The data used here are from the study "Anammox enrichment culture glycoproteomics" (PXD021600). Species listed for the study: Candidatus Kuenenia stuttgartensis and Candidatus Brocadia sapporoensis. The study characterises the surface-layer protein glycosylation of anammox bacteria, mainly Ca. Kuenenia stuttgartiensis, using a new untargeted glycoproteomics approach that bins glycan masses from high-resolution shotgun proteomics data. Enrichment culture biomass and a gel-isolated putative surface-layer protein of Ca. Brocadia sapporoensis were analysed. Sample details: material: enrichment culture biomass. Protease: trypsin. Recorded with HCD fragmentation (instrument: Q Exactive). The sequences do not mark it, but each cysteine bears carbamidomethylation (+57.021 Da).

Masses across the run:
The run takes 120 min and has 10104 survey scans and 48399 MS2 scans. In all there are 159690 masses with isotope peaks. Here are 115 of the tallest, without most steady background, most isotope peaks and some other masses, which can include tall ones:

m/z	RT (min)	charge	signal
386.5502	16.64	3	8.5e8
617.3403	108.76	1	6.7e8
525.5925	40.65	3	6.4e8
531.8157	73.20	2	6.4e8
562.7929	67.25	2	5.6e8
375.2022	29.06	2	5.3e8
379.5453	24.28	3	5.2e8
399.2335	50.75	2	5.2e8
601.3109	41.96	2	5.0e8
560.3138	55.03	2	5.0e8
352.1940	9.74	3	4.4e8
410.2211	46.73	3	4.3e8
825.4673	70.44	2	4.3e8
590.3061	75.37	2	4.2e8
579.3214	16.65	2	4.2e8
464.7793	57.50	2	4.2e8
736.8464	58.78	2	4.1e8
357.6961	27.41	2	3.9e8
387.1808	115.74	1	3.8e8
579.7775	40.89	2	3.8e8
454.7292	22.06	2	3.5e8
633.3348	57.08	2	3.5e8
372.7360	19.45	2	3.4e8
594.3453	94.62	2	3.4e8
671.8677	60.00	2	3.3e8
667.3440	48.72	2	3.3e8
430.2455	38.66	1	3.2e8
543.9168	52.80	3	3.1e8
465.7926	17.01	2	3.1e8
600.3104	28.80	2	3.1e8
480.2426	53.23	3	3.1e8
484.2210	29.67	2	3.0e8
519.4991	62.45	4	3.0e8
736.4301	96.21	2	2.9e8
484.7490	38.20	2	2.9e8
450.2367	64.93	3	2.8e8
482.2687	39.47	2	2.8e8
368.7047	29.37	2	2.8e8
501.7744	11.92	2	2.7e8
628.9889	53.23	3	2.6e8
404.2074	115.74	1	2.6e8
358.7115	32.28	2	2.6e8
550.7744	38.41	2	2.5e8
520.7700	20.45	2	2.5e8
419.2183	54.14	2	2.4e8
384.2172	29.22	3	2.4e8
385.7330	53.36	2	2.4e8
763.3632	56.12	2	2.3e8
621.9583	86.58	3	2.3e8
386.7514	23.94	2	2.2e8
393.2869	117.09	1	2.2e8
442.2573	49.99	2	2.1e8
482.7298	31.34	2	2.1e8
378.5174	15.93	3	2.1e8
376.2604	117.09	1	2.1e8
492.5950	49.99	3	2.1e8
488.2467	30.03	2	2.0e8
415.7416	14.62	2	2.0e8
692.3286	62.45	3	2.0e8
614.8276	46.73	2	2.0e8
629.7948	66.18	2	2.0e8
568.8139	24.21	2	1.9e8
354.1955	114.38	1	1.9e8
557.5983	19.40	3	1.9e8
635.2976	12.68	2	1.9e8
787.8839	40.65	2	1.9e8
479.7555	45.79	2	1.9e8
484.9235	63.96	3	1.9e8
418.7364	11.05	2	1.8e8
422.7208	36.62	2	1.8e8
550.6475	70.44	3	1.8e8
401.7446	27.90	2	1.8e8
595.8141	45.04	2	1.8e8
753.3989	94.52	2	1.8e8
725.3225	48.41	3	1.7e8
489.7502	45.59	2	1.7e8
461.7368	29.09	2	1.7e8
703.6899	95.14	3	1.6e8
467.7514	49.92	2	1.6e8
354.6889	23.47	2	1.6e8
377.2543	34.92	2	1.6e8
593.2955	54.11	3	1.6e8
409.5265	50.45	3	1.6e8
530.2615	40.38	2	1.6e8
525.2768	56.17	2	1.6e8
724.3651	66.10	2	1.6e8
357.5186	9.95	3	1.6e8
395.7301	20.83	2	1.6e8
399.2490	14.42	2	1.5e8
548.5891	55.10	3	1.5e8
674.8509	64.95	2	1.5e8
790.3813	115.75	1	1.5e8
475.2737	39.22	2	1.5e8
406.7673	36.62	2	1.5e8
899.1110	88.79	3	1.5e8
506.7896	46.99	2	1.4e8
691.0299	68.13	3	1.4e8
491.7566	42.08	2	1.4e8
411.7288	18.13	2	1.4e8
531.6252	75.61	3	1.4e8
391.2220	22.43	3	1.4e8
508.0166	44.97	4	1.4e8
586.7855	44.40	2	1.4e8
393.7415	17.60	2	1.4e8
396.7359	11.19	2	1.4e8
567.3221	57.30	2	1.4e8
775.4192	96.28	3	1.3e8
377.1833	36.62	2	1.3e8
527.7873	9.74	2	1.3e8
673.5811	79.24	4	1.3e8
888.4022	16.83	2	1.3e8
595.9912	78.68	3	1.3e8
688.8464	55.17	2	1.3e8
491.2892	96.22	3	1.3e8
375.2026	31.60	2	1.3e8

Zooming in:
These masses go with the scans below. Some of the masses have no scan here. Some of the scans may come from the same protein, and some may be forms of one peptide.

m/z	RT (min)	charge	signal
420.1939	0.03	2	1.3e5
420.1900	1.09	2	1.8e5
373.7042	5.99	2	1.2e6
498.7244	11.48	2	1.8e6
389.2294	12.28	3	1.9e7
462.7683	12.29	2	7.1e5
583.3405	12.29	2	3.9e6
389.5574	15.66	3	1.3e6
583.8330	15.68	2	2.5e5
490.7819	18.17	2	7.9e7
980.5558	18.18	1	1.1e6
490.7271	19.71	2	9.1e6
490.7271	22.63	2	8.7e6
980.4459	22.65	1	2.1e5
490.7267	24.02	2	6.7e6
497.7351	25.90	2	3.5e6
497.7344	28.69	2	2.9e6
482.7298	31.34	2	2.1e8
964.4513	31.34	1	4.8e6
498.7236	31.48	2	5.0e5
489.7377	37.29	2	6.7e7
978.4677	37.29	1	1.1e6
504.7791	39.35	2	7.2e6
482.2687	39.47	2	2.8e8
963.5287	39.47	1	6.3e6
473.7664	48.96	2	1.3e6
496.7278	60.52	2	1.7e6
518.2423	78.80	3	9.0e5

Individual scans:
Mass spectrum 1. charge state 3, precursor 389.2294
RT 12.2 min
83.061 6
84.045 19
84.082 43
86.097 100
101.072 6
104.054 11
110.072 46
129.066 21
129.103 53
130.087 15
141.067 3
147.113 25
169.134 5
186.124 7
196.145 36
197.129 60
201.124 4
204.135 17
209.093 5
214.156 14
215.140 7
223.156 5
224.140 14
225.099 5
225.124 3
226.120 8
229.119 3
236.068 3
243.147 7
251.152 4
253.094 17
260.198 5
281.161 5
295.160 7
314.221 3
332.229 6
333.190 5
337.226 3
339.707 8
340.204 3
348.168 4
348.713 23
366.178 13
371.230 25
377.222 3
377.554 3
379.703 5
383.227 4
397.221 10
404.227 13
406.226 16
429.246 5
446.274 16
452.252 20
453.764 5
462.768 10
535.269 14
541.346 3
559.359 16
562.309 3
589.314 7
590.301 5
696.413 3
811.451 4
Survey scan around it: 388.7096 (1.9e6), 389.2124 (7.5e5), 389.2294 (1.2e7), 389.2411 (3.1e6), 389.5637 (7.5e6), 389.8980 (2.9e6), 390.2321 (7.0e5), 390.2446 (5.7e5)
Fragment assignments:
* 84.045 = Imm-Q-NH3
* 84.082 = Imm-K-NH3
* 86.097 = Imm-L/I
* 101.072 = a1
* 110.072 = Imm-H
* 129.103 = y1-H2O
* 130.087 = y1-NH3
* 147.113 = y1
* 186.124 = y2-H2O
* 201.124 = int ID-CO
* 204.135 = y2
* 214.156 = a2
* 223.156 = int HI-CO
* 224.140 = b2-H2O
* 225.099 = int DH-CO
* 225.124 = b2-NH3
* 229.119 = int ID
* 243.147 = int NK
* 251.152 = int HI
* 253.094 = int DH
* 295.160 = b5-H2O++
* 314.221 = y3-H2O
* 332.229 = y3
* 337.226 = b3-H2O
* 348.713 = y6++
* 366.178 = int IDH
* 383.227 = parent-H2O+++
* 397.221 = y7-H2O++
* 406.226 = y7++
* 429.246 = y4-NH3
* 446.274 = y4
* 452.252 = b4-H2O
* 453.764 = y8-H2O++
* 462.768 = y8++
* 559.359 = y5
* 589.314 = b5-H2O
* 590.301 = b5-NH3
* 696.413 = y6
* 811.451 = y7
Likeliest peptide: QIIDHINKGK
ID confidence: 99%
Source protein: Class I small soluble cyt c (naxS, Q1Q7P3, Kuenenia stuttgartiensis)

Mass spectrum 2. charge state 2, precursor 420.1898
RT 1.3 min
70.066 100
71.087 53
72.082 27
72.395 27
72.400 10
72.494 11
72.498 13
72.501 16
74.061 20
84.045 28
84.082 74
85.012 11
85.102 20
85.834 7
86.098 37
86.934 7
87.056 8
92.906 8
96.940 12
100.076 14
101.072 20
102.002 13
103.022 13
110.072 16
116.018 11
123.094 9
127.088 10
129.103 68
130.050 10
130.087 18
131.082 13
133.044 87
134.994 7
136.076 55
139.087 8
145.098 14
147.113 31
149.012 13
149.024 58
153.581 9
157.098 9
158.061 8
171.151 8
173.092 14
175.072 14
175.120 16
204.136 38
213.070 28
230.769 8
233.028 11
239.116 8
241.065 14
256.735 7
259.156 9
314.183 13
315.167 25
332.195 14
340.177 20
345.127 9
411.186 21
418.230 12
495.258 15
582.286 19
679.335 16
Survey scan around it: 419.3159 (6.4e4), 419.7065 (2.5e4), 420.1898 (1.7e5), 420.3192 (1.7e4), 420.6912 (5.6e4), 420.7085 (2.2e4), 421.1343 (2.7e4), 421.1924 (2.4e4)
Fragment assignments:
* 70.066 = Imm-P
* 84.045 = Imm-Q-NH3
* 84.082 = Imm-K-NH3
* 101.072 = Imm-Q
* 129.103 = y1-H2O
* 130.087 = y1-NH3
* 133.044 = a1
* 136.076 = Imm-Y
* 147.113 = y1
* 204.136 = y2
* 314.183 = y3-H2O
* 315.167 = y3-NH3
* 332.195 = y3
* 340.177 = y6++
* 345.127 = b3
* 411.186 = parent-H2O++
* 495.258 = y4
* 582.286 = y5
* 679.335 = y6
Likeliest peptide: CPSYQGK
ID confidence: 99%
Source protein: Class I small soluble cyt c (naxS, Q1Q7P3, Kuenenia stuttgartiensis)

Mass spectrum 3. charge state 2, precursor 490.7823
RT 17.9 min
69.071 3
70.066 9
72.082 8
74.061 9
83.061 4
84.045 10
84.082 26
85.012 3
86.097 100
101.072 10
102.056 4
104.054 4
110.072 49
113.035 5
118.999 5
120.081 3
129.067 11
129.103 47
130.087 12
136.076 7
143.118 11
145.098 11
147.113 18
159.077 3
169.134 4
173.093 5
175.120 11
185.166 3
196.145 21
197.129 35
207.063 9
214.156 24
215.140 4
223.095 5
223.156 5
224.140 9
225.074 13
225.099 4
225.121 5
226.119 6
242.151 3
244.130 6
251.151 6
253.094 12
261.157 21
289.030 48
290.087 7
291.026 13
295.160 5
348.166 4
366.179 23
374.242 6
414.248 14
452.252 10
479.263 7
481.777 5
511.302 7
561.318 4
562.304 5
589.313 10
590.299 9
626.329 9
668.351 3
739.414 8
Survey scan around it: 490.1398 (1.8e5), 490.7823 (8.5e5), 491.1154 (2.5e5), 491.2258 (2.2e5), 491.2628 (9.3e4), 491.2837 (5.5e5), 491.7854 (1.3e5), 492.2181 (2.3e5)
Relative to scan 1, this peptide measures about 185.12 Da lighter. Recurring here: that scan's y1. Moved by the same mass: that scan's y4 to 261.157 (y2 here), y5 to 374.242 (y3 here), y6 to 511.302 (y4 here), y7 to 626.329 (y5 here).
Fragment assignments:
* 84.045 = Imm-Q-NH3
* 84.082 = Imm-K-NH3
* 86.097 = Imm-L/I
* 101.072 = a1
* 110.072 = Imm-H
* 129.103 = y1-H2O
* 130.087 = y1-NH3
* 147.113 = y1
* 214.156 = a2
* 223.156 = int HI-CO
* 224.140 = b2-H2O
* 225.099 = int DH-CO
* 225.121 = b2-NH3
* 242.151 = b2
* 244.130 = y2-NH3
* 251.151 = int HI
* 253.094 = int DH
* 261.157 = y2
* 295.160 = b5-H2O++
* 366.179 = int IDH
* 374.242 = y3
* 452.252 = b4-H2O
* 479.263 = int IIDH
* 481.777 = parent-H2O++
* 511.302 = y4
* 589.313 = b5-H2O
* 590.299 = b5-NH3
* 626.329 = y5
* 739.414 = y6
Likeliest peptide: QIIDHINK
ID confidence: 99%
Source protein: Class I small soluble cyt c (naxS, Q1Q7P3, Kuenenia stuttgartiensis)

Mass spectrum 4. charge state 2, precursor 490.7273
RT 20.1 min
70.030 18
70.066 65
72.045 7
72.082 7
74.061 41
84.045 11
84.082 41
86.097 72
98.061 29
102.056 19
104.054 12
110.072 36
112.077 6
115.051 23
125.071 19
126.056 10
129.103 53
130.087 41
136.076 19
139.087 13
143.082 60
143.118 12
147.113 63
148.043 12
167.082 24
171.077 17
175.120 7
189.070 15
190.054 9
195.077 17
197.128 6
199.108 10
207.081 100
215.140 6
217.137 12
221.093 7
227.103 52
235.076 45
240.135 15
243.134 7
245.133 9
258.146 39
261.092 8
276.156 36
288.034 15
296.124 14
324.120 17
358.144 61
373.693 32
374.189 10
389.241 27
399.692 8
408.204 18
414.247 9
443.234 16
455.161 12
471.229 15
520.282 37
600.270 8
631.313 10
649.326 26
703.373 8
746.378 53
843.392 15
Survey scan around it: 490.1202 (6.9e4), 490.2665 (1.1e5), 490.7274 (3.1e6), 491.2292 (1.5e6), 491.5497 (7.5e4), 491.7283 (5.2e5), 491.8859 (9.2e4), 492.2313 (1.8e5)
Fragment assignments:
* 70.066 = Imm-P
* 84.045 = Imm-E-H2O
* 84.082 = Imm-K-NH3
* 86.097 = Imm-L/I
* 102.056 = Imm-E
* 104.054 = Imm-M
* 129.103 = y1-H2O
* 130.087 = y1-NH3
* 147.113 = y1
* 171.077 = b2-CH4SO
* 199.108 = int PE-CO
* 207.081 = a2
* 215.140 = int IE-CO
* 217.137 = int MI-CO
* 227.103 = int PE
* 235.076 = b2
* 243.134 = int IE
* 245.133 = int MI
* 258.146 = y2-H2O
* 261.092 = int EM
* 276.156 = y2
* 358.144 = int PEM
* 373.693 = y6++
* 389.241 = y3
* 408.204 = y7-H2O++
* 471.229 = int PEMI
* 520.282 = y4
* 600.270 = int PEMIE
* 631.313 = y5-H2O
* 649.326 = y5
* 746.378 = y6
Likeliest peptide: M[Oxidation]SPEMIEK
ID confidence: 99%
Source protein: Class I small soluble cyt c (naxS, Q1Q7P3, Kuenenia stuttgartiensis)

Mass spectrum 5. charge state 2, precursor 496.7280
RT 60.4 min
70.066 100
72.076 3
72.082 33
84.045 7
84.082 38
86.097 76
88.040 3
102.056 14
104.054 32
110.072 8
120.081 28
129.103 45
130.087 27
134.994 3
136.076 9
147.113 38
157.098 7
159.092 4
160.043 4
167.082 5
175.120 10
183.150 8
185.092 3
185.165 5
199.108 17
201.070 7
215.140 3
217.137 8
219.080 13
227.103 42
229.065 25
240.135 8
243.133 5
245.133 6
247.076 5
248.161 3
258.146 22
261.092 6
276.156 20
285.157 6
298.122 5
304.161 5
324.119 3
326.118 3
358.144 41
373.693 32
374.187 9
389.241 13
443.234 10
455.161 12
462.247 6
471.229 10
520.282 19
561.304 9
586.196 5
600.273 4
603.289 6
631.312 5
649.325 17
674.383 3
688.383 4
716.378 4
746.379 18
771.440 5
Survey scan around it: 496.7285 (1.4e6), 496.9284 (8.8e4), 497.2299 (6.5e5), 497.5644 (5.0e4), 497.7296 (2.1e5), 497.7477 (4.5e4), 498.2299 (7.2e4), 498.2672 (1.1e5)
Relative to scan 4, this peptide measures about 12.00 Da heavier. Recurring here: scan 4's y1, y2, y3, y4, y5, y6 and y6++. Moved by the same mass: that scan's b2 to 247.076.
Fragment assignments:
* 70.066 = Imm-P
* 84.045 = Imm-E-H2O
* 84.082 = Imm-K-NH3
* 86.097 = Imm-L/I
* 102.056 = Imm-E
* 104.054 = Imm-M
* 129.103 = y1-H2O
* 130.087 = y1-NH3
* 147.113 = y1
* 157.098 = int SP-CO
* 160.043 = b1
* 167.082 = int SP-H2O
* 185.092 = int SP
* 199.108 = int PE-CO
* 215.140 = int IE-CO
* 217.137 = int MI-CO
* 219.080 = a2
* 227.103 = int PE
* 229.065 = b2-H2O
* 243.133 = int IE
* 245.133 = int MI
* 247.076 = b2
* 258.146 = y2-H2O
* 261.092 = int EM
* 276.156 = y2
* 326.118 = b3-H2O
* 358.144 = int PEM
* 373.693 = y6++
* 389.241 = y3
* 455.161 = b4-H2O
* 471.229 = int PEMI
* 520.282 = y4
* 600.273 = int PEMIE
* 631.312 = y5-H2O
* 649.325 = y5
* 746.379 = y6
Likeliest peptide: [Formyl]-MSPEMIEK
ID confidence: 80%
Could also be: MS[Formyl]PEMIEK (5%); another sequence or form (15%)
Source protein: Class I small soluble cyt c (naxS, Q1Q7P3, Kuenenia stuttgartiensis)

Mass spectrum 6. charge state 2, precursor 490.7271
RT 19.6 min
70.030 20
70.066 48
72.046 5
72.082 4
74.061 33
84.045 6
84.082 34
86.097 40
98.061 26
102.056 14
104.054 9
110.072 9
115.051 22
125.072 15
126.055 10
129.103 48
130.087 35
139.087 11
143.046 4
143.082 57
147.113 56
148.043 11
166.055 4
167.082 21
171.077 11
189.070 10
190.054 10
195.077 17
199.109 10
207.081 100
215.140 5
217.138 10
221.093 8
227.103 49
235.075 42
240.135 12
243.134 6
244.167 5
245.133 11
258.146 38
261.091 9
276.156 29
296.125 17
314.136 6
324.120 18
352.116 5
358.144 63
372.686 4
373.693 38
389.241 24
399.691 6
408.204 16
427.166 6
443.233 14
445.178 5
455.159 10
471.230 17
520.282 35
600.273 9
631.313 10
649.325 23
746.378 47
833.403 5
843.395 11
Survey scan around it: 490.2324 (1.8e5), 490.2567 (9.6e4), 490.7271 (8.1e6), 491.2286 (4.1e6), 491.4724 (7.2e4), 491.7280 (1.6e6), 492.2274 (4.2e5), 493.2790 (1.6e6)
The same precursor as scan 4 and at about the same time. Recurring here: scan 4's b2, y1, y2, y3, y4, y5, y6 and y6++.
Fragment assignments:
* 70.066 = Imm-P
* 84.045 = Imm-E-H2O
* 84.082 = Imm-K-NH3
* 86.097 = Imm-L/I
* 102.056 = Imm-E
* 104.054 = Imm-M
* 129.103 = y1-H2O
* 130.087 = y1-NH3
* 147.113 = y1
* 171.077 = b2-CH4SO
* 199.109 = int PE-CO
* 207.081 = a2
* 215.140 = int IE-CO
* 217.138 = int MI-CO
* 227.103 = int PE
* 235.075 = b2
* 243.134 = int IE
* 245.133 = int MI
* 258.146 = y2-H2O
* 261.091 = int EM
* 276.156 = y2
* 296.125 = int SPE-H2O
* 314.136 = int SPE
* 358.144 = int PEM
* 373.693 = y6++
* 389.241 = y3
* 408.204 = y7-H2O++
* 445.178 = int SPEM
* 471.230 = int PEMI
* 520.282 = y4
* 600.273 = int PEMIE
* 631.313 = y5-H2O
* 649.325 = y5
* 746.378 = y6
* 833.403 = y7
Likeliest peptide: M[Oxidation]SPEMIEK
ID confidence: 99%
Source protein: Class I small soluble cyt c (naxS, Q1Q7P3, Kuenenia stuttgartiensis)

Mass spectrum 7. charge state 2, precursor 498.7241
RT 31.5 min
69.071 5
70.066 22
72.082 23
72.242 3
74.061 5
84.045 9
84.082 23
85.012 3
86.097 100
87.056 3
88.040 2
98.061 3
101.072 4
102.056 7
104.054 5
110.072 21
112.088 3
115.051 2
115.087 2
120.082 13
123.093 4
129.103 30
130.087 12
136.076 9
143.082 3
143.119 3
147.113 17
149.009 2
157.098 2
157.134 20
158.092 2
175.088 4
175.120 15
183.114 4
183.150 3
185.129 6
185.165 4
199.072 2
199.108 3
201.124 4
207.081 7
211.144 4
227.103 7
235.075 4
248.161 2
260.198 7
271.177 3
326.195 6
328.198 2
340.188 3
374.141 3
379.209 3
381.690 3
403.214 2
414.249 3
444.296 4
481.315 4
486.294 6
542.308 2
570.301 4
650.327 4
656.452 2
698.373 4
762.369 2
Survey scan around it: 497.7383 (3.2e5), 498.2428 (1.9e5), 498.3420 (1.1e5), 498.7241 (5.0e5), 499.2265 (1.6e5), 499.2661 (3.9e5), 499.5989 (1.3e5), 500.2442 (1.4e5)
Relative to scan 4, the neutral mass is about 15.99 Da heavier. Shared peaks include scan 4's b2 and y1. Shifted by that mass, divided by the ion's charge: scan 4's y6 to 762.369, y6++ to 381.690.
Fragment assignments:
* 70.066 = Imm-P
* 84.045 = Imm-E-H2O
* 84.082 = Imm-K-NH3
* 86.097 = Imm-L/I
* 102.056 = Imm-E
* 104.054 = Imm-M
* 129.103 = y1-H2O
* 130.087 = y1-NH3
* 147.113 = y1
* 207.081 = a2
* 235.075 = b2
* 374.141 = int PEM[Oxidation]
* 381.690 = y6++
* 698.373 = y6-CH4SO
* 762.369 = y6
Likeliest peptide: M[Oxidation]SPEM[Oxidation]IEK
ID confidence: 85%
Could also be: another sequence or form (15%)
Source protein: Class I small soluble cyt c (naxS, Q1Q7P3, Kuenenia stuttgartiensis)

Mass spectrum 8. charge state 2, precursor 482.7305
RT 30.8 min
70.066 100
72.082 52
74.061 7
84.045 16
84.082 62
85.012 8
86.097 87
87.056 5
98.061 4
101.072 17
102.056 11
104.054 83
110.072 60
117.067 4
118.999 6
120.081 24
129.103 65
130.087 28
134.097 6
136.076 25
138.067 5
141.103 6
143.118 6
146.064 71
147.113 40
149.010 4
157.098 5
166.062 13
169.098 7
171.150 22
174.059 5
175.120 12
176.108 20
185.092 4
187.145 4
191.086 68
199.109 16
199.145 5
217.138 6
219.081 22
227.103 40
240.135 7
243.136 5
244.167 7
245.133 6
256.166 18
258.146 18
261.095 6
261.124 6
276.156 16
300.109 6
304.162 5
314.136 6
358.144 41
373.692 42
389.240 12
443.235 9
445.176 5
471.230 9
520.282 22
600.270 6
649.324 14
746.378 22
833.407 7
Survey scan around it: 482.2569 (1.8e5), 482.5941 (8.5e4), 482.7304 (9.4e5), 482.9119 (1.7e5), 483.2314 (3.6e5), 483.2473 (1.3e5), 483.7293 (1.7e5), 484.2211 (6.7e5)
Compared with scan 6, the neutral mass is about 15.99 Da lighter. Shared peaks include scan 6's y1, y2, y3, y4, y5, y6, y6++ and y7. Shifted by that mass: that scan's b2 to 219.081.
Fragment assignments:
* 70.066 = Imm-P
* 84.045 = Imm-E-H2O
* 84.082 = Imm-K-NH3
* 86.097 = Imm-L/I
* 102.056 = Imm-E
* 104.054 = Imm-M
* 129.103 = y1-H2O
* 130.087 = y1-NH3
* 147.113 = y1
* 157.098 = int SP-CO
* 185.092 = int SP
* 191.086 = a2
* 199.109 = int PE-CO
* 217.138 = int MI-CO
* 219.081 = b2
* 227.103 = int PE
* 243.136 = int IE
* 245.133 = int MI
* 258.146 = y2-H2O
* 276.156 = y2
* 314.136 = int SPE
* 358.144 = int PEM
* 373.692 = y6++
* 389.240 = y3
* 445.176 = b4
* 471.230 = int PEMI
* 520.282 = y4
* 600.270 = int PEMIE
* 649.324 = y5
* 746.378 = y6
* 833.407 = y7
Likeliest peptide: MSPEMIEK
ID confidence: 99%
Source protein: Class I small soluble cyt c (naxS, Q1Q7P3, Kuenenia stuttgartiensis)

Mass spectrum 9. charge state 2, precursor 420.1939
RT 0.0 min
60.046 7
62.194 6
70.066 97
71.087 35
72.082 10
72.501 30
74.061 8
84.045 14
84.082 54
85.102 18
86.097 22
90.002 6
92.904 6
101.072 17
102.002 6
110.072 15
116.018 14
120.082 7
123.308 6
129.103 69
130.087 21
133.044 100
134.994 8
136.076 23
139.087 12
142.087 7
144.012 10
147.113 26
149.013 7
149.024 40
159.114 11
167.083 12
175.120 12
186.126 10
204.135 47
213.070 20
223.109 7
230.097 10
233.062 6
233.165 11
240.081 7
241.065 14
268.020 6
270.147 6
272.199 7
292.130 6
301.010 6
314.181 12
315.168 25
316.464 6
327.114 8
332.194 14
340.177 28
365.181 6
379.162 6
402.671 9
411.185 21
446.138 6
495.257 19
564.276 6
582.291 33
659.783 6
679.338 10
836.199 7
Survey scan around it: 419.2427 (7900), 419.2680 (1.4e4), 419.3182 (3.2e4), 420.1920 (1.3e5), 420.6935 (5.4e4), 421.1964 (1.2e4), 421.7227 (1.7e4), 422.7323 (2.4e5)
Same precursor as scan 2. The peaks in common include that scan's y1, y2, y3, y4, y5, y6 and y6++.
Fragment assignments:
* 60.046 = Imm-S
* 70.066 = Imm-P
* 84.045 = Imm-Q-NH3
* 84.082 = Imm-K-NH3
* 101.072 = Imm-Q
* 129.103 = y1-H2O
* 130.087 = y1-NH3
* 133.044 = a1
* 136.076 = Imm-Y
* 147.113 = y1
* 186.126 = y2-H2O
* 204.135 = y2
* 230.097 = a2
* 240.081 = b2-H2O
* 292.130 = int YQ
* 314.181 = y3-H2O
* 315.168 = y3-NH3
* 327.114 = b3-H2O
* 332.194 = y3
* 340.177 = y6++
* 379.162 = int SYQ
* 411.185 = parent-H2O++
* 495.257 = y4
* 564.276 = y5-H2O
* 582.291 = y5
* 679.338 = y6
Likeliest peptide: CPSYQGK
ID confidence: 90%
Source protein: Class I small soluble cyt c (naxS, Q1Q7P3, Kuenenia stuttgartiensis)

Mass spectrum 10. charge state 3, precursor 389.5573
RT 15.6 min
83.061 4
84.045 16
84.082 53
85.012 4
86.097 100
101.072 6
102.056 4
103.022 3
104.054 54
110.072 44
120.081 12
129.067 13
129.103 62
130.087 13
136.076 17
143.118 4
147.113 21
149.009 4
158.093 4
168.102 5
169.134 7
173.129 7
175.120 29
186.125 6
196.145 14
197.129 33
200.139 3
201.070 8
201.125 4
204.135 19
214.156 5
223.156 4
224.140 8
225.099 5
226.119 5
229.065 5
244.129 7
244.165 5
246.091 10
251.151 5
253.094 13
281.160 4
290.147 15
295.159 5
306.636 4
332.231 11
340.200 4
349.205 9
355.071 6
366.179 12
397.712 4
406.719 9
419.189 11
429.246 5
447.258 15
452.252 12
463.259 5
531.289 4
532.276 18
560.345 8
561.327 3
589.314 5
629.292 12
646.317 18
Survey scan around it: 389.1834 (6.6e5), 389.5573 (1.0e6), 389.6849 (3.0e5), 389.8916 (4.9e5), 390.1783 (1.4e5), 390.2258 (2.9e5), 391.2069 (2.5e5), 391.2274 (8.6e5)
Compared with scan 1, this peptide measures about 0.98 Da heavier. Recurring here: scan 1's y1, y2 and y3. Shifted by that mass, divided by the ion's charge: scan 1's y4 to 447.258, y5 to 560.345, y6++ to 349.205, y7++ to 406.719, y8++ to 463.259.
Fragment assignments:
* 84.045 = Imm-Q-NH3
* 84.082 = Imm-K-NH3
* 86.097 = Imm-L/I
* 101.072 = a1
* 110.072 = Imm-H
* 129.103 = y1-H2O
* 130.087 = y1-NH3
* 147.113 = y1
* 186.125 = y2-H2O
* 204.135 = y2
* 214.156 = a2
* 224.140 = b2-H2O
* 295.159 = b5-H2O++
* 332.231 = y3
* 349.205 = y6++
* 366.179 = int IDH
* 397.712 = y7-H2O++
* 406.719 = y7++
* 429.246 = y4-H2O
* 447.258 = y4
* 452.252 = b4-H2O
* 463.259 = y8++
* 560.345 = y5
* 589.314 = b5-H2O
Likeliest peptide: QIIDHIN[Deamidated]KGK
ID confidence: 99%
Source protein: Class I small soluble cyt c (naxS, Q1Q7P3, Kuenenia stuttgartiensis)

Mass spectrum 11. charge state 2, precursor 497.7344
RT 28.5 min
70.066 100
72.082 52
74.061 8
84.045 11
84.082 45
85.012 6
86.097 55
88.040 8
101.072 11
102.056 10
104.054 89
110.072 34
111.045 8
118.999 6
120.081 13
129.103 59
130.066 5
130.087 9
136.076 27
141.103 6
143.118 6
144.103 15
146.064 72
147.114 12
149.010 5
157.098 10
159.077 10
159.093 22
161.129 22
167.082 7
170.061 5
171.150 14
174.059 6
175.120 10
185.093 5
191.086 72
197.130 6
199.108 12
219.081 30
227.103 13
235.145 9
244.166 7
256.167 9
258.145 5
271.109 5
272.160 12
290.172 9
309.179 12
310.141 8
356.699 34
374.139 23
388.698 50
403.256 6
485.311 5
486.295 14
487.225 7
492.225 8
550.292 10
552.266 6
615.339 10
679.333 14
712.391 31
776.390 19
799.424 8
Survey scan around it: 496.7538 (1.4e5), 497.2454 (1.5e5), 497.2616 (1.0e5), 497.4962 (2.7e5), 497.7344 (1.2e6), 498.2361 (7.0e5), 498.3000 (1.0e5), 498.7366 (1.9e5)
Against scan 4, this peptide measures about 14.01 Da heavier. Shared peaks include that scan's y1. Shifted by that mass: scan 4's y2 to 290.172, y3 to 403.256.
Fragment assignments:
* 70.066 = Imm-P
* 84.045 = Imm-E-H2O
* 84.082 = Imm-K-NH3
* 86.097 = Imm-L/I
* 102.056 = Imm-E
* 104.054 = Imm-M
* 129.103 = y1-H2O
* 130.087 = y1-NH3
* 147.114 = y1
* 191.086 = a2
* 219.081 = b2
* 272.160 = y2-H2O
* 290.172 = y2
* 356.699 = y6-CH4SO++
* 374.139 = int PEM[Oxidation]
* 388.698 = y6++
* 403.256 = y3
* 486.295 = y4-CH4SO
* 487.225 = int PEM[Oxidation]I
* 550.292 = y4
* 615.339 = y5-CH4SO
* 679.333 = y5
* 712.391 = y6-CH4SO
* 776.390 = y6
* 799.424 = y7-CH4SO
Likeliest peptide: MSPEM[Oxidation]IE[Methyl]K
ID confidence: 80%
Could also be: MSPEM[Oxidation]IEK[Methyl] (10%)
Source protein: Class I small soluble cyt c (naxS, Q1Q7P3, Kuenenia stuttgartiensis)

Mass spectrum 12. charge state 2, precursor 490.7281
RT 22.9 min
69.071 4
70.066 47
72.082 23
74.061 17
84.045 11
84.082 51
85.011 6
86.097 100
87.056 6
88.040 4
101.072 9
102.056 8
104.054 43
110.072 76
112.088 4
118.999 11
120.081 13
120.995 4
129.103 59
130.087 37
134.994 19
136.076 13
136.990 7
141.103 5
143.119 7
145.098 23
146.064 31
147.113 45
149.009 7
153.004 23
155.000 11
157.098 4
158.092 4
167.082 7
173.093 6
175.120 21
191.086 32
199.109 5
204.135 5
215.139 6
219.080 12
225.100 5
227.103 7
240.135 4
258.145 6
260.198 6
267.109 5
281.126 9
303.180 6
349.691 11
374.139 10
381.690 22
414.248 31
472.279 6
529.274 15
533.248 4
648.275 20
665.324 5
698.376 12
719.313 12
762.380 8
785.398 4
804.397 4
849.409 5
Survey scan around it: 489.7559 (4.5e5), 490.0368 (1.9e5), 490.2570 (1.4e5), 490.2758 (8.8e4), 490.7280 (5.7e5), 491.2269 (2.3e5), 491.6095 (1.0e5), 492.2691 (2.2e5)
Compared with scan 7, this peptide measures about 15.99 Da lighter. Shared peaks include scan 7's y1, y6 and y6++. Moved by the same mass: that scan's b2 to 219.080.
Fragment assignments:
* 70.066 = Imm-P
* 84.045 = Imm-E-H2O
* 84.082 = Imm-K-NH3
* 86.097 = Imm-L/I
* 102.056 = Imm-E
* 104.054 = Imm-M
* 129.103 = y1-H2O
* 130.087 = y1-NH3
* 147.113 = y1
* 191.086 = a2
* 219.080 = b2
* 258.145 = y2-H2O
* 349.691 = y6-CH4SO++
* 374.139 = int PEM[Oxidation]
* 381.690 = y6++
* 472.279 = y4-CH4SO
* 665.324 = y5
* 698.376 = y6-CH4SO
* 762.380 = y6
* 849.409 = y7
Likeliest peptide: MSPEM[Oxidation]IEK
ID confidence: 99%
Source protein: Class I small soluble cyt c (naxS, Q1Q7P3, Kuenenia stuttgartiensis)

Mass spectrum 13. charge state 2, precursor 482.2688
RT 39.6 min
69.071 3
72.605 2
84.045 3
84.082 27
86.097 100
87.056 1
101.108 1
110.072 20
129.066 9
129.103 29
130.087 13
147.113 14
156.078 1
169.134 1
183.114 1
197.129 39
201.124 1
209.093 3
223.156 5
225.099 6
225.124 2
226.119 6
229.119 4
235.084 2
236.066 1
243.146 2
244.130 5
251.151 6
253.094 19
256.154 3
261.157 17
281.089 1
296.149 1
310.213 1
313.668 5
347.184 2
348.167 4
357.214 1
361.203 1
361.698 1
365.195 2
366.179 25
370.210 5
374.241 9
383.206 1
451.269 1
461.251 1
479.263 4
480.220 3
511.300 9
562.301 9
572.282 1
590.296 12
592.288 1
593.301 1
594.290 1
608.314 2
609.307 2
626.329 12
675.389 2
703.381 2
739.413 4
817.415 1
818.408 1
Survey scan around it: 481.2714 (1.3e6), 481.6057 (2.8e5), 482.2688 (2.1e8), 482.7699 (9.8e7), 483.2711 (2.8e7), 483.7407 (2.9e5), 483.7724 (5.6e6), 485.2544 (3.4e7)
Compared with scan 3, the neutral mass is about 17.03 Da lighter. The peaks in common include scan 3's y1, y2, y3, y4, y5 and y6. Shifted by that mass: that scan's b2 to 225.124.
Fragment assignments:
* 84.045 = a1
* 84.082 = Imm-K-NH3
* 86.097 = Imm-L/I
* 87.056 = Imm-N
* 101.108 = Imm-K
* 110.072 = Imm-H
* 129.103 = y1-H2O
* 130.087 = y1-NH3
* 147.113 = y1
* 197.129 = a2
* 201.124 = int ID-CO
* 223.156 = int HI-CO
* 225.099 = int DH-CO
* 225.124 = b2
* 229.119 = int ID
* 243.146 = y2-H2O
* 244.130 = y2-NH3
* 251.151 = int HI
* 253.094 = int DH
* 256.154 = y4++
* 261.157 = y2
* 310.213 = a3
* 313.668 = y5++
* 357.214 = y3-NH3
* 361.203 = y6-H2O++
* 361.698 = y6-NH3++
* 365.195 = int HIN
* 366.179 = int IDH
* 370.210 = y6++
* 374.241 = y3
* 479.263 = int IIDH
* 480.220 = int DHIN
* 511.300 = y4
* 562.301 = a5
* 572.282 = b5-H2O
* 590.296 = b5
* 608.314 = y5-H2O
* 609.307 = y5-NH3
* 626.329 = y5
* 675.389 = a6
* 703.381 = b6
* 739.413 = y6
Likeliest peptide: [Gln->pyro-Glu]-QIIDHINK
ID confidence: 99%
Source protein: Class I small soluble cyt c (naxS, Q1Q7P3, Kuenenia stuttgartiensis)

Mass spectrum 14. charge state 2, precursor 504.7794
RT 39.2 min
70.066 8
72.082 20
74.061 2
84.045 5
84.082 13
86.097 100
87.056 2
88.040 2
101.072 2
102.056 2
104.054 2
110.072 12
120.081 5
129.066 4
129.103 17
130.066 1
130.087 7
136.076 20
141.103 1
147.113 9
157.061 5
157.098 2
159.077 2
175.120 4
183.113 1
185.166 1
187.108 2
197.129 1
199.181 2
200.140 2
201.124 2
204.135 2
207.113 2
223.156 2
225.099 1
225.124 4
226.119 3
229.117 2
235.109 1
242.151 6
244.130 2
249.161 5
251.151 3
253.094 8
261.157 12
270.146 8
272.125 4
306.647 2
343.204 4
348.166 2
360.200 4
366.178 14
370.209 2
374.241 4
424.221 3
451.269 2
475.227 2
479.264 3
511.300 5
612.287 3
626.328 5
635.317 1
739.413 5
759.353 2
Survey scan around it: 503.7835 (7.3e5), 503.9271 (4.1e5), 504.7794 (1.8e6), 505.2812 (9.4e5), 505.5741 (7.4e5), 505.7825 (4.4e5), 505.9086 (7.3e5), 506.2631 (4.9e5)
Compared with scan 3, the neutral mass is about 27.99 Da heavier. Shared peaks include scan 3's y1, y2, y3, y4, y5 and y6. Moved by the same mass: that scan's b2 to 270.146.
Fragment assignments:
* 84.045 = Imm-Q-NH3
* 84.082 = Imm-K-NH3
* 86.097 = Imm-L/I
* 87.056 = Imm-N
* 88.040 = Imm-D
* 101.072 = Imm-Q
* 110.072 = Imm-H
* 129.066 = a1
* 129.103 = y1-H2O
* 130.087 = y1-NH3
* 147.113 = y1
* 157.061 = b1
* 201.124 = int ID-CO
* 223.156 = int HI-CO
* 225.099 = int DH-CO
* 229.117 = int ID
* 242.151 = a2
* 244.130 = y2-NH3
* 251.151 = int HI
* 253.094 = int DH
* 261.157 = y2
* 270.146 = b2
* 366.178 = int IDH
* 370.209 = y6++
* 374.241 = y3
* 479.264 = int IIDH
* 511.300 = y4
* 626.328 = y5
* 635.317 = b5
* 739.413 = y6
Likeliest peptide: [Formyl]-QIIDHINK
ID confidence: 90%
Source protein: Class I small soluble cyt c (naxS, Q1Q7P3, Kuenenia stuttgartiensis)

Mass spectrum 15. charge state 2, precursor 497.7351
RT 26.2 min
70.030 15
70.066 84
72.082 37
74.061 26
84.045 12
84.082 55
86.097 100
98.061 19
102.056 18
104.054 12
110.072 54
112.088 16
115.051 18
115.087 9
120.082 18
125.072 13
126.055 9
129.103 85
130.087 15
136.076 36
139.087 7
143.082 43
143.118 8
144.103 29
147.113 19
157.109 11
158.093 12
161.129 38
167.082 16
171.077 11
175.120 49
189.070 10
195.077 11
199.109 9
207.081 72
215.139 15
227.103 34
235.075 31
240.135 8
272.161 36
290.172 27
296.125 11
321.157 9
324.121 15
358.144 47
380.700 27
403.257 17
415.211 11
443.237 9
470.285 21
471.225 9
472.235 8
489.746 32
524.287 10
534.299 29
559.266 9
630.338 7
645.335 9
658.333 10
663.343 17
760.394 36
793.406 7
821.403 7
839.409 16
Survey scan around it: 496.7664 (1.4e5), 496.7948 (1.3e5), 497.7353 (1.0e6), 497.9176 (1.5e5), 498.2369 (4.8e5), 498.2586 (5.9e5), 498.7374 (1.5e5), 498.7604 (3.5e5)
Against scan 7, the neutral mass is about 1.98 Da lighter. Recurring here: that scan's b2 and y1. Moved by the same mass, divided by the ion's charge: scan 7's y6 to 760.394, y6++ to 380.700.
Fragment assignments:
* 70.066 = Imm-P
* 84.045 = Imm-E-H2O
* 84.082 = Imm-K-NH3
* 86.097 = Imm-L/I
* 102.056 = Imm-E
* 104.054 = Imm-M
* 129.103 = y1-H2O
* 130.087 = y1-NH3
* 147.113 = y1
* 171.077 = b2-CH4SO
* 207.081 = a2
* 235.075 = b2
* 272.161 = y2-H2O
* 290.172 = y2
* 358.144 = int PEM
* 380.700 = y6++
* 403.257 = y3
* 415.211 = y7-H2O++
* 534.299 = y4
* 645.335 = y5-H2O
* 663.343 = y5
* 760.394 = y6
Likeliest peptide: M[Oxidation]SPEMIE[Methyl]K
ID confidence: 85%
Could also be: another sequence or form (15%)
Source protein: Class I small soluble cyt c (naxS, Q1Q7P3, Kuenenia stuttgartiensis)

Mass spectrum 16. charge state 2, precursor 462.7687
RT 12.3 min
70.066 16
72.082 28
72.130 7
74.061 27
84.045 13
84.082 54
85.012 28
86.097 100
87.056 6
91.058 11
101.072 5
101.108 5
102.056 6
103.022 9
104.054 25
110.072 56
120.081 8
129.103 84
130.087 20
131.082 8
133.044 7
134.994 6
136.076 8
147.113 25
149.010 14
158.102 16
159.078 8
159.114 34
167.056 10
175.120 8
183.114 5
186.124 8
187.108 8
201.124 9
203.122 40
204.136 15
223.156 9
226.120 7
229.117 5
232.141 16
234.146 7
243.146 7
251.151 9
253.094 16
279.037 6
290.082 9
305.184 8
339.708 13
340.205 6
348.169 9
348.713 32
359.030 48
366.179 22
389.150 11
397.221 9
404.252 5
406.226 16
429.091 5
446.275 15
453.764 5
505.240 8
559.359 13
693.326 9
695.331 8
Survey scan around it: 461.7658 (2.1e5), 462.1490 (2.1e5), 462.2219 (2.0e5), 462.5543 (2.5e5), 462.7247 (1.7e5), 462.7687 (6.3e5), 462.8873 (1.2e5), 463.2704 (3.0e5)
Against scan 1, the neutral mass is about 241.14 Da lighter. The two peak together, so the shorter may have broken off the longer in the ion source. Recurring here: scan 1's y1, y2, y4, y5, y6++ and y7++.
Fragment assignments:
* 84.082 = Imm-K-NH3
* 86.097 = Imm-L/I
* 87.056 = Imm-N
* 101.108 = Imm-K
* 110.072 = Imm-H
* 129.103 = y1-H2O
* 130.087 = y1-NH3
* 147.113 = y1
* 186.124 = y2-H2O
* 187.108 = y2-NH3
* 201.124 = a2
* 204.136 = y2
* 229.117 = b2
* 348.169 = b3-H2O
* 348.713 = y6++
* 366.179 = b3
* 397.221 = y7-H2O++
* 406.226 = y7++
* 446.275 = y4
* 453.764 = parent-H2O++
* 559.359 = y5
Likeliest peptide: IDHINKGK
ID confidence: 99%
Source protein: Class I small soluble cyt c (naxS, Q1Q7P3, Kuenenia stuttgartiensis)

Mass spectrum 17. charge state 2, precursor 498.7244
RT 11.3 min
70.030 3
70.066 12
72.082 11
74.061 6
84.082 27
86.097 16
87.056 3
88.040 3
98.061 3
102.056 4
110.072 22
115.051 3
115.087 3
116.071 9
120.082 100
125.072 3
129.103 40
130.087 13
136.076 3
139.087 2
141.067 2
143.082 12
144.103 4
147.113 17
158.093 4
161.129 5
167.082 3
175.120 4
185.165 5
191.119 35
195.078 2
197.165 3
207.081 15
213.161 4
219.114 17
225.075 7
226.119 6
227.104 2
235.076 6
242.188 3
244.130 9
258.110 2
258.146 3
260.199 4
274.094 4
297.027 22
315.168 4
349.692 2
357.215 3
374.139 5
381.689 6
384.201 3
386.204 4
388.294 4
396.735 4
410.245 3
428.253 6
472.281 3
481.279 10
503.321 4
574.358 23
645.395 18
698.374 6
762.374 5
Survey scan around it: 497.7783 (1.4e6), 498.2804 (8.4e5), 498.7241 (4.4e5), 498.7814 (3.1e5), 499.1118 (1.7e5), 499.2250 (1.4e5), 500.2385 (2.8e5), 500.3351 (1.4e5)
The same precursor as scan 7, but 20 min earlier. Shared peaks include that scan's b2, y1, y6 and y6++.
Fragment assignments:
* 70.066 = Imm-P
* 84.082 = Imm-K-NH3
* 86.097 = Imm-L/I
* 102.056 = Imm-E
* 129.103 = y1-H2O
* 130.087 = y1-NH3
* 147.113 = y1
* 207.081 = a2
* 235.076 = b2
* 258.146 = y2-H2O
* 349.692 = y6-CH4SO++
* 381.689 = y6++
* 698.374 = y6-CH4SO
* 762.374 = y6
Likeliest peptide: M[Oxidation]SPEM[Oxidation]IEK
ID confidence: 90%
Source protein: Class I small soluble cyt c (naxS, Q1Q7P3, Kuenenia stuttgartiensis)

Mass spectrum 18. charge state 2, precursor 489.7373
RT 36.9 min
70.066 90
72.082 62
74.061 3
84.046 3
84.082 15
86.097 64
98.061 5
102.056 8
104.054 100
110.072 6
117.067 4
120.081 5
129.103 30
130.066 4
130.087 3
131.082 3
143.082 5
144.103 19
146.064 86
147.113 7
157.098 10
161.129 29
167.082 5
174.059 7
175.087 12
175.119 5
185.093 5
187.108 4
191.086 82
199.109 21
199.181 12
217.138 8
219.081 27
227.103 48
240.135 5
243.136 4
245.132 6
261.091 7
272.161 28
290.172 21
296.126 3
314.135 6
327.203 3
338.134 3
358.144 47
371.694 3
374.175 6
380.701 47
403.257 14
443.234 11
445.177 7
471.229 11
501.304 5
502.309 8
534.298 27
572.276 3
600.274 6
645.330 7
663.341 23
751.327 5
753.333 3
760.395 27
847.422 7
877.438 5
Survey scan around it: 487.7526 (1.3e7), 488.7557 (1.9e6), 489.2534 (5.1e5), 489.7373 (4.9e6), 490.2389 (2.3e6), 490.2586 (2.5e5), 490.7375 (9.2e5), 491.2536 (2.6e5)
Compared with scan 8, the neutral mass is about 14.01 Da heavier. The peaks in common include that scan's b2, b4 and y1. Moved by the same mass: that scan's y2 to 290.172, y3 to 403.257, y4 to 534.298, y5 to 663.341, y6 to 760.395.
Fragment assignments:
* 70.066 = Imm-P
* 84.046 = Imm-E-H2O
* 84.082 = Imm-K-NH3
* 86.097 = Imm-L/I
* 102.056 = Imm-E
* 104.054 = Imm-M
* 129.103 = y1-H2O
* 130.087 = y1-NH3
* 147.113 = y1
* 157.098 = int SP-CO
* 167.082 = int SP-H2O
* 185.093 = int SP
* 191.086 = a2
* 199.109 = int PE-CO
* 217.138 = int MI-CO
* 219.081 = b2
* 227.103 = int PE
* 245.132 = int MI
* 261.091 = int EM
* 272.161 = y2-H2O
* 290.172 = y2
* 296.126 = int SPE-H2O
* 314.135 = int SPE
* 358.144 = int PEM
* 371.694 = y6-H2O++
* 374.175 = int EMI
* 380.701 = y6++
* 403.257 = y3
* 445.177 = b4
* 471.229 = int PEMI
* 534.298 = y4
* 645.330 = y5-H2O
* 663.341 = y5
* 760.395 = y6
* 847.422 = y7
Likeliest peptide: MSPEMIE[Methyl]K
ID confidence: 90%
Source protein: Class I small soluble cyt c (naxS, Q1Q7P3, Kuenenia stuttgartiensis)

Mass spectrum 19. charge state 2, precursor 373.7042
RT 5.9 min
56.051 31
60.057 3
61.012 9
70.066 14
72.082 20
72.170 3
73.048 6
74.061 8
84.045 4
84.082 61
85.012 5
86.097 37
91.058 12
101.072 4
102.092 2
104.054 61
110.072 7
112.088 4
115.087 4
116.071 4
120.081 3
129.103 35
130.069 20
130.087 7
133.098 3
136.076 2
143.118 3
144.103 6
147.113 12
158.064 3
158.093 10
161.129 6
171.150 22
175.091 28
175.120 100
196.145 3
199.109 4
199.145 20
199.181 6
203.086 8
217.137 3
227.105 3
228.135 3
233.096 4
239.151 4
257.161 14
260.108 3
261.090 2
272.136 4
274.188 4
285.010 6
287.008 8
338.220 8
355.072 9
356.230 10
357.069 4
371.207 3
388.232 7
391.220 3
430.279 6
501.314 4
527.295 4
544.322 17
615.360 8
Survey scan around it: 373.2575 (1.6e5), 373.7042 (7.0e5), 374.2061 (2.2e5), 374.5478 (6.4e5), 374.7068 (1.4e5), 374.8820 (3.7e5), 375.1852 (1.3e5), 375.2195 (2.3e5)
Fragment assignments:
* 72.082 = Imm-V
* 104.054 = Imm-M
* 112.088 = Imm-R-NH3
* 175.091 = a2
* 203.086 = b2
* 228.135 = int AGV
* 260.108 = b3
* 272.136 = y2-NH3
* 371.207 = y3-NH3
* 388.232 = y3
* 527.295 = y5-NH3
* 544.322 = y5
* 615.360 = y6
Likeliest peptide: MAGVVRN
ID confidence: 30%
Could also be: another sequence or form (70%)
Source protein: Class I small soluble cyt c (naxS, Q1Q7P3, Kuenenia stuttgartiensis), if the peptide is right

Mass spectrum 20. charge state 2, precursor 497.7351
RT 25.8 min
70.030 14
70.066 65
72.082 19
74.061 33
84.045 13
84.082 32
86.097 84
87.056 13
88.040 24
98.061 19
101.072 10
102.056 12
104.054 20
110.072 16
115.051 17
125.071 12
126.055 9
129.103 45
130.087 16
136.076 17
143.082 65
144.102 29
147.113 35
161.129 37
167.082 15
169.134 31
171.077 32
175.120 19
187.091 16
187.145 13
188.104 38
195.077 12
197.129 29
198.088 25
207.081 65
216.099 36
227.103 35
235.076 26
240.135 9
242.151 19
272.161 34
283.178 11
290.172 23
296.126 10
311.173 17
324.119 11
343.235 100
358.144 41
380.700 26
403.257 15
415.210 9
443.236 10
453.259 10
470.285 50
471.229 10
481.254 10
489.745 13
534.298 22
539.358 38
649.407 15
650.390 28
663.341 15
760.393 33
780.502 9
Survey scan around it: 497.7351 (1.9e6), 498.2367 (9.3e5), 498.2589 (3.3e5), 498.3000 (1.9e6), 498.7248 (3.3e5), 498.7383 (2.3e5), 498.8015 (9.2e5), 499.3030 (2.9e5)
The same precursor as scan 15 and at about the same time. Recurring here: scan 15's b2, y1, y2, y3, y4, y5, y6 and y6++.
Fragment assignments:
* 70.066 = Imm-P
* 84.045 = Imm-E-H2O
* 84.082 = Imm-K-NH3
* 86.097 = Imm-L/I
* 102.056 = Imm-E
* 104.054 = Imm-M
* 129.103 = y1-H2O
* 130.087 = y1-NH3
* 147.113 = y1
* 171.077 = b2-CH4SO
* 207.081 = a2
* 235.076 = b2
* 272.161 = y2-H2O
* 290.172 = y2
* 358.144 = int PEM
* 380.700 = y6++
* 403.257 = y3
* 415.210 = y7-H2O++
* 471.229 = int PEMI
* 534.298 = y4
* 663.341 = y5
* 760.393 = y6
Likeliest peptide: M[Oxidation]SPEMIE[Methyl]K
ID confidence: 90%
Source protein: Class I small soluble cyt c (naxS, Q1Q7P3, Kuenenia stuttgartiensis)

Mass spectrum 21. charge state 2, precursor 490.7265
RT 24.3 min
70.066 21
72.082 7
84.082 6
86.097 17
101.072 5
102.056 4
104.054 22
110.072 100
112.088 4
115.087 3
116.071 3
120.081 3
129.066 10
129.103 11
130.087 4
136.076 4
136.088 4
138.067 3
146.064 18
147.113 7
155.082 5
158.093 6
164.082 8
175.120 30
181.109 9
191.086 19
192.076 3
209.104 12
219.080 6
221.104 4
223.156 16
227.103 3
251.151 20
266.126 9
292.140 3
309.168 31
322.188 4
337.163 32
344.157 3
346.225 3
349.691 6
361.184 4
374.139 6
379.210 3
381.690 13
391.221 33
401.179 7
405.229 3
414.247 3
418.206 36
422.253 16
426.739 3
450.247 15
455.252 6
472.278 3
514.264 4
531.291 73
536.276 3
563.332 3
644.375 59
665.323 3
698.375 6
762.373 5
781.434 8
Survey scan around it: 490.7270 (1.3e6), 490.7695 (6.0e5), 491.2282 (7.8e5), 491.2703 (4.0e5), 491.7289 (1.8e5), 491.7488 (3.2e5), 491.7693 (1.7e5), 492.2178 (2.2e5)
The same precursor as scan 12. Recurring here: that scan's b2, y1, y5, y6 and y6++.
Fragment assignments:
* 70.066 = Imm-P
* 84.082 = Imm-K-NH3
* 86.097 = Imm-L/I
* 102.056 = Imm-E
* 104.054 = Imm-M
* 129.103 = y1-H2O
* 130.087 = y1-NH3
* 147.113 = y1
* 191.086 = a2
* 219.080 = b2
* 349.691 = y6-CH4SO++
* 381.690 = y6++
* 472.278 = y4-CH4SO
* 536.276 = y4
* 665.323 = y5
* 698.375 = y6-CH4SO
* 762.373 = y6
Likeliest peptide: MSPEM[Oxidation]IEK
ID confidence: 99%
Source protein: Class I small soluble cyt c (naxS, Q1Q7P3, Kuenenia stuttgartiensis)

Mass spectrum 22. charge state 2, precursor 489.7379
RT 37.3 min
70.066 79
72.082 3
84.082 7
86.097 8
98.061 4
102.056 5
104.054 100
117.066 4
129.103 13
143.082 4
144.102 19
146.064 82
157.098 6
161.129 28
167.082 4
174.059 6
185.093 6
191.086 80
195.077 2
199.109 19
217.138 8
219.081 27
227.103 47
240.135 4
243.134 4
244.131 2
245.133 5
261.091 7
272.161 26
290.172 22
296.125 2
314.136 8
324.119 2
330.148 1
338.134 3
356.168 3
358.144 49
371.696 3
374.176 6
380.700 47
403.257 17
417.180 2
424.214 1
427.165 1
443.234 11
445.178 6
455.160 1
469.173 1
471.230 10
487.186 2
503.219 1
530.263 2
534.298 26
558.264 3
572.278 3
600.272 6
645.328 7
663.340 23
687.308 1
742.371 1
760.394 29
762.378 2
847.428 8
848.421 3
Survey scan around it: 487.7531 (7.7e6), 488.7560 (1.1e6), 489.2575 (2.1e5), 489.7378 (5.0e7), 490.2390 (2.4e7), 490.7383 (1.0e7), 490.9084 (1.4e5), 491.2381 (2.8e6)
Same precursor as scan 18 and at about the same time. A modification may sit on another residue here, which would move the fragments between the two sites. The peaks in common include scan 18's b4, y2, y3, y4, y5, y6, y6++ and y7.
Fragment assignments:
* 70.066 = Imm-P
* 86.097 = Imm-L/I
* 102.056 = Imm-E
* 104.054 = Imm-M
* 144.102 = y1-NH3
* 157.098 = int SP-CO
* 161.129 = y1
* 167.082 = int SP-H2O
* 185.093 = int SP
* 191.086 = a2
* 199.109 = int PE-CO
* 217.138 = int MI-CO
* 219.081 = b2
* 227.103 = int PE
* 243.134 = int IE
* 245.133 = int MI
* 261.091 = int EM
* 272.161 = y2-H2O
* 290.172 = y2
* 296.125 = int SPE-H2O
* 314.136 = int SPE
* 356.168 = int EMI-H2O
* 358.144 = int PEM
* 371.696 = y6-H2O++
* 374.176 = int EMI
* 380.700 = y6++
* 403.257 = y3
* 417.180 = a4
* 424.214 = y7++
* 427.165 = b4-H2O
* 445.178 = b4
* 471.230 = int PEMI
* 503.219 = int EMIE
* 534.298 = y4
* 600.272 = int PEMIE
* 645.328 = y5-H2O
* 663.340 = y5
* 760.394 = y6
* 847.428 = y7
Likeliest peptide: MSPEMIEK[Methyl]
ID confidence: 60%
Could also be: MSPEMIE[Methyl]K (30%)
Source protein: Class I small soluble cyt c (naxS, Q1Q7P3, Kuenenia stuttgartiensis)

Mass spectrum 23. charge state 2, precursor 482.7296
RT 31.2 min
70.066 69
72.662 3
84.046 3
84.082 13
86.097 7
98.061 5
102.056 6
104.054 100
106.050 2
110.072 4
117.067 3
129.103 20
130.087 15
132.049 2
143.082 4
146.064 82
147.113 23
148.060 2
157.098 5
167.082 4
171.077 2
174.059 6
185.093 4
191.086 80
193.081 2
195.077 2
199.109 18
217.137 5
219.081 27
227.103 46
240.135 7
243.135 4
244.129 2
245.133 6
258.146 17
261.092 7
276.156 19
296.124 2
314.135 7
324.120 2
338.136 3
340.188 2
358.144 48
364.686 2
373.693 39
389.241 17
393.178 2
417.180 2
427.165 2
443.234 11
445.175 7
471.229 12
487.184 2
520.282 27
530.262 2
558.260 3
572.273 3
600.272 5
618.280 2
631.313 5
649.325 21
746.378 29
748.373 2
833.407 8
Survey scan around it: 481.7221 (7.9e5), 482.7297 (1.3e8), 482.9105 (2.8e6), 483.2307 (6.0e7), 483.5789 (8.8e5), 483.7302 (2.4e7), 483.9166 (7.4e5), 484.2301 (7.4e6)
The same precursor as scan 8 and at about the same time. Recurring here: that scan's y1, y2, y3, y4, y5, y6, y6++ and y7.
Fragment assignments:
* 70.066 = Imm-P
* 84.046 = Imm-E-H2O
* 84.082 = Imm-K-NH3
* 86.097 = Imm-L/I
* 102.056 = Imm-E
* 104.054 = Imm-M
* 129.103 = y1-H2O
* 130.087 = y1-NH3
* 147.113 = y1
* 157.098 = int SP-CO
* 167.082 = int SP-H2O
* 185.093 = int SP
* 191.086 = a2
* 199.109 = int PE-CO
* 217.137 = int MI-CO
* 219.081 = b2
* 227.103 = int PE
* 243.135 = int IE
* 245.133 = int MI
* 258.146 = y2-H2O
* 261.092 = int EM
* 276.156 = y2
* 296.124 = int SPE-H2O
* 314.135 = int SPE
* 358.144 = int PEM
* 364.686 = y6-H2O++
* 373.693 = y6++
* 389.241 = y3
* 417.180 = a4
* 427.165 = b4-H2O
* 445.175 = b4
* 471.229 = int PEMI
* 520.282 = y4
* 600.272 = int PEMIE
* 631.313 = y5-H2O
* 649.325 = y5
* 746.378 = y6
* 833.407 = y7
Likeliest peptide: MSPEMIEK
ID confidence: 99%
Source protein: Class I small soluble cyt c (naxS, Q1Q7P3, Kuenenia stuttgartiensis)

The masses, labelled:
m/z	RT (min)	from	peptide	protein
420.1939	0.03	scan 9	CPSYQGK	naxS
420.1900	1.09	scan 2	CPSYQGK	naxS
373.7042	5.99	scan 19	MAGVVRN (only a guess)	naxS, if the peptide is right
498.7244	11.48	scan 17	M[Oxidation]SPEM[Oxidation]IEK	naxS
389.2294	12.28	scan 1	QIIDHINKGK	naxS
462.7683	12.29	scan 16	IDHINKGK	naxS
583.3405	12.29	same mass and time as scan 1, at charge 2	QIIDHINKGK	naxS
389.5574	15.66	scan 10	QIIDHIN[Deamidated]KGK	naxS
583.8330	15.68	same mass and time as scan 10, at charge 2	QIIDHIN[Deamidated]KGK	naxS
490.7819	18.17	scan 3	QIIDHINK	naxS
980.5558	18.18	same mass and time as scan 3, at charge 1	QIIDHINK	naxS
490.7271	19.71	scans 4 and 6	M[Oxidation]SPEMIEK	naxS
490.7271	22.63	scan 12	MSPEM[Oxidation]IEK	naxS
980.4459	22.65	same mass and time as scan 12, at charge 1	MSPEM[Oxidation]IEK	naxS
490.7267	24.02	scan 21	MSPEM[Oxidation]IEK	naxS
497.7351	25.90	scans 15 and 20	M[Oxidation]SPEMIE[Methyl]K	naxS
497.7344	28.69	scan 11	MSPEM[Oxidation]IE[Methyl]K (site uncertain)	naxS
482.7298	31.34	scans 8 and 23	MSPEMIEK	naxS
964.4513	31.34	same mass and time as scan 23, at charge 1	MSPEMIEK	naxS
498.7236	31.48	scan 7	M[Oxidation]SPEM[Oxidation]IEK	naxS
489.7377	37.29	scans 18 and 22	MSPEMIE[Methyl]K	naxS
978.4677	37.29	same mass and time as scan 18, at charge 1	MSPEMIE[Methyl]K	naxS
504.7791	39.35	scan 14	[Formyl]-QIIDHINK	naxS
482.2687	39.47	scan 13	[Gln->pyro-Glu]-QIIDHINK	naxS
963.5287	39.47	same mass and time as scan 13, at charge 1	[Gln->pyro-Glu]-QIIDHINK	naxS
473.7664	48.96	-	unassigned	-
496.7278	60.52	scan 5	[Formyl]-MSPEMIEK (site uncertain)	naxS
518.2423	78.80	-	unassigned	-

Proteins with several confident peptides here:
- Scans 1, 2, 3, 4, 5, 6, 7, 8, 9, 10, 11, 12, 13, 14, 15, 16, 17, 18, 20, 21, 22 and 23: 5 peptides of Class I small soluble cyt c (naxS, Q1Q7P3, Kuenenia stuttgartiensis). These scans cover residues 89-98 and 101-115 of its 126 residues. Scan 19 may belong here too.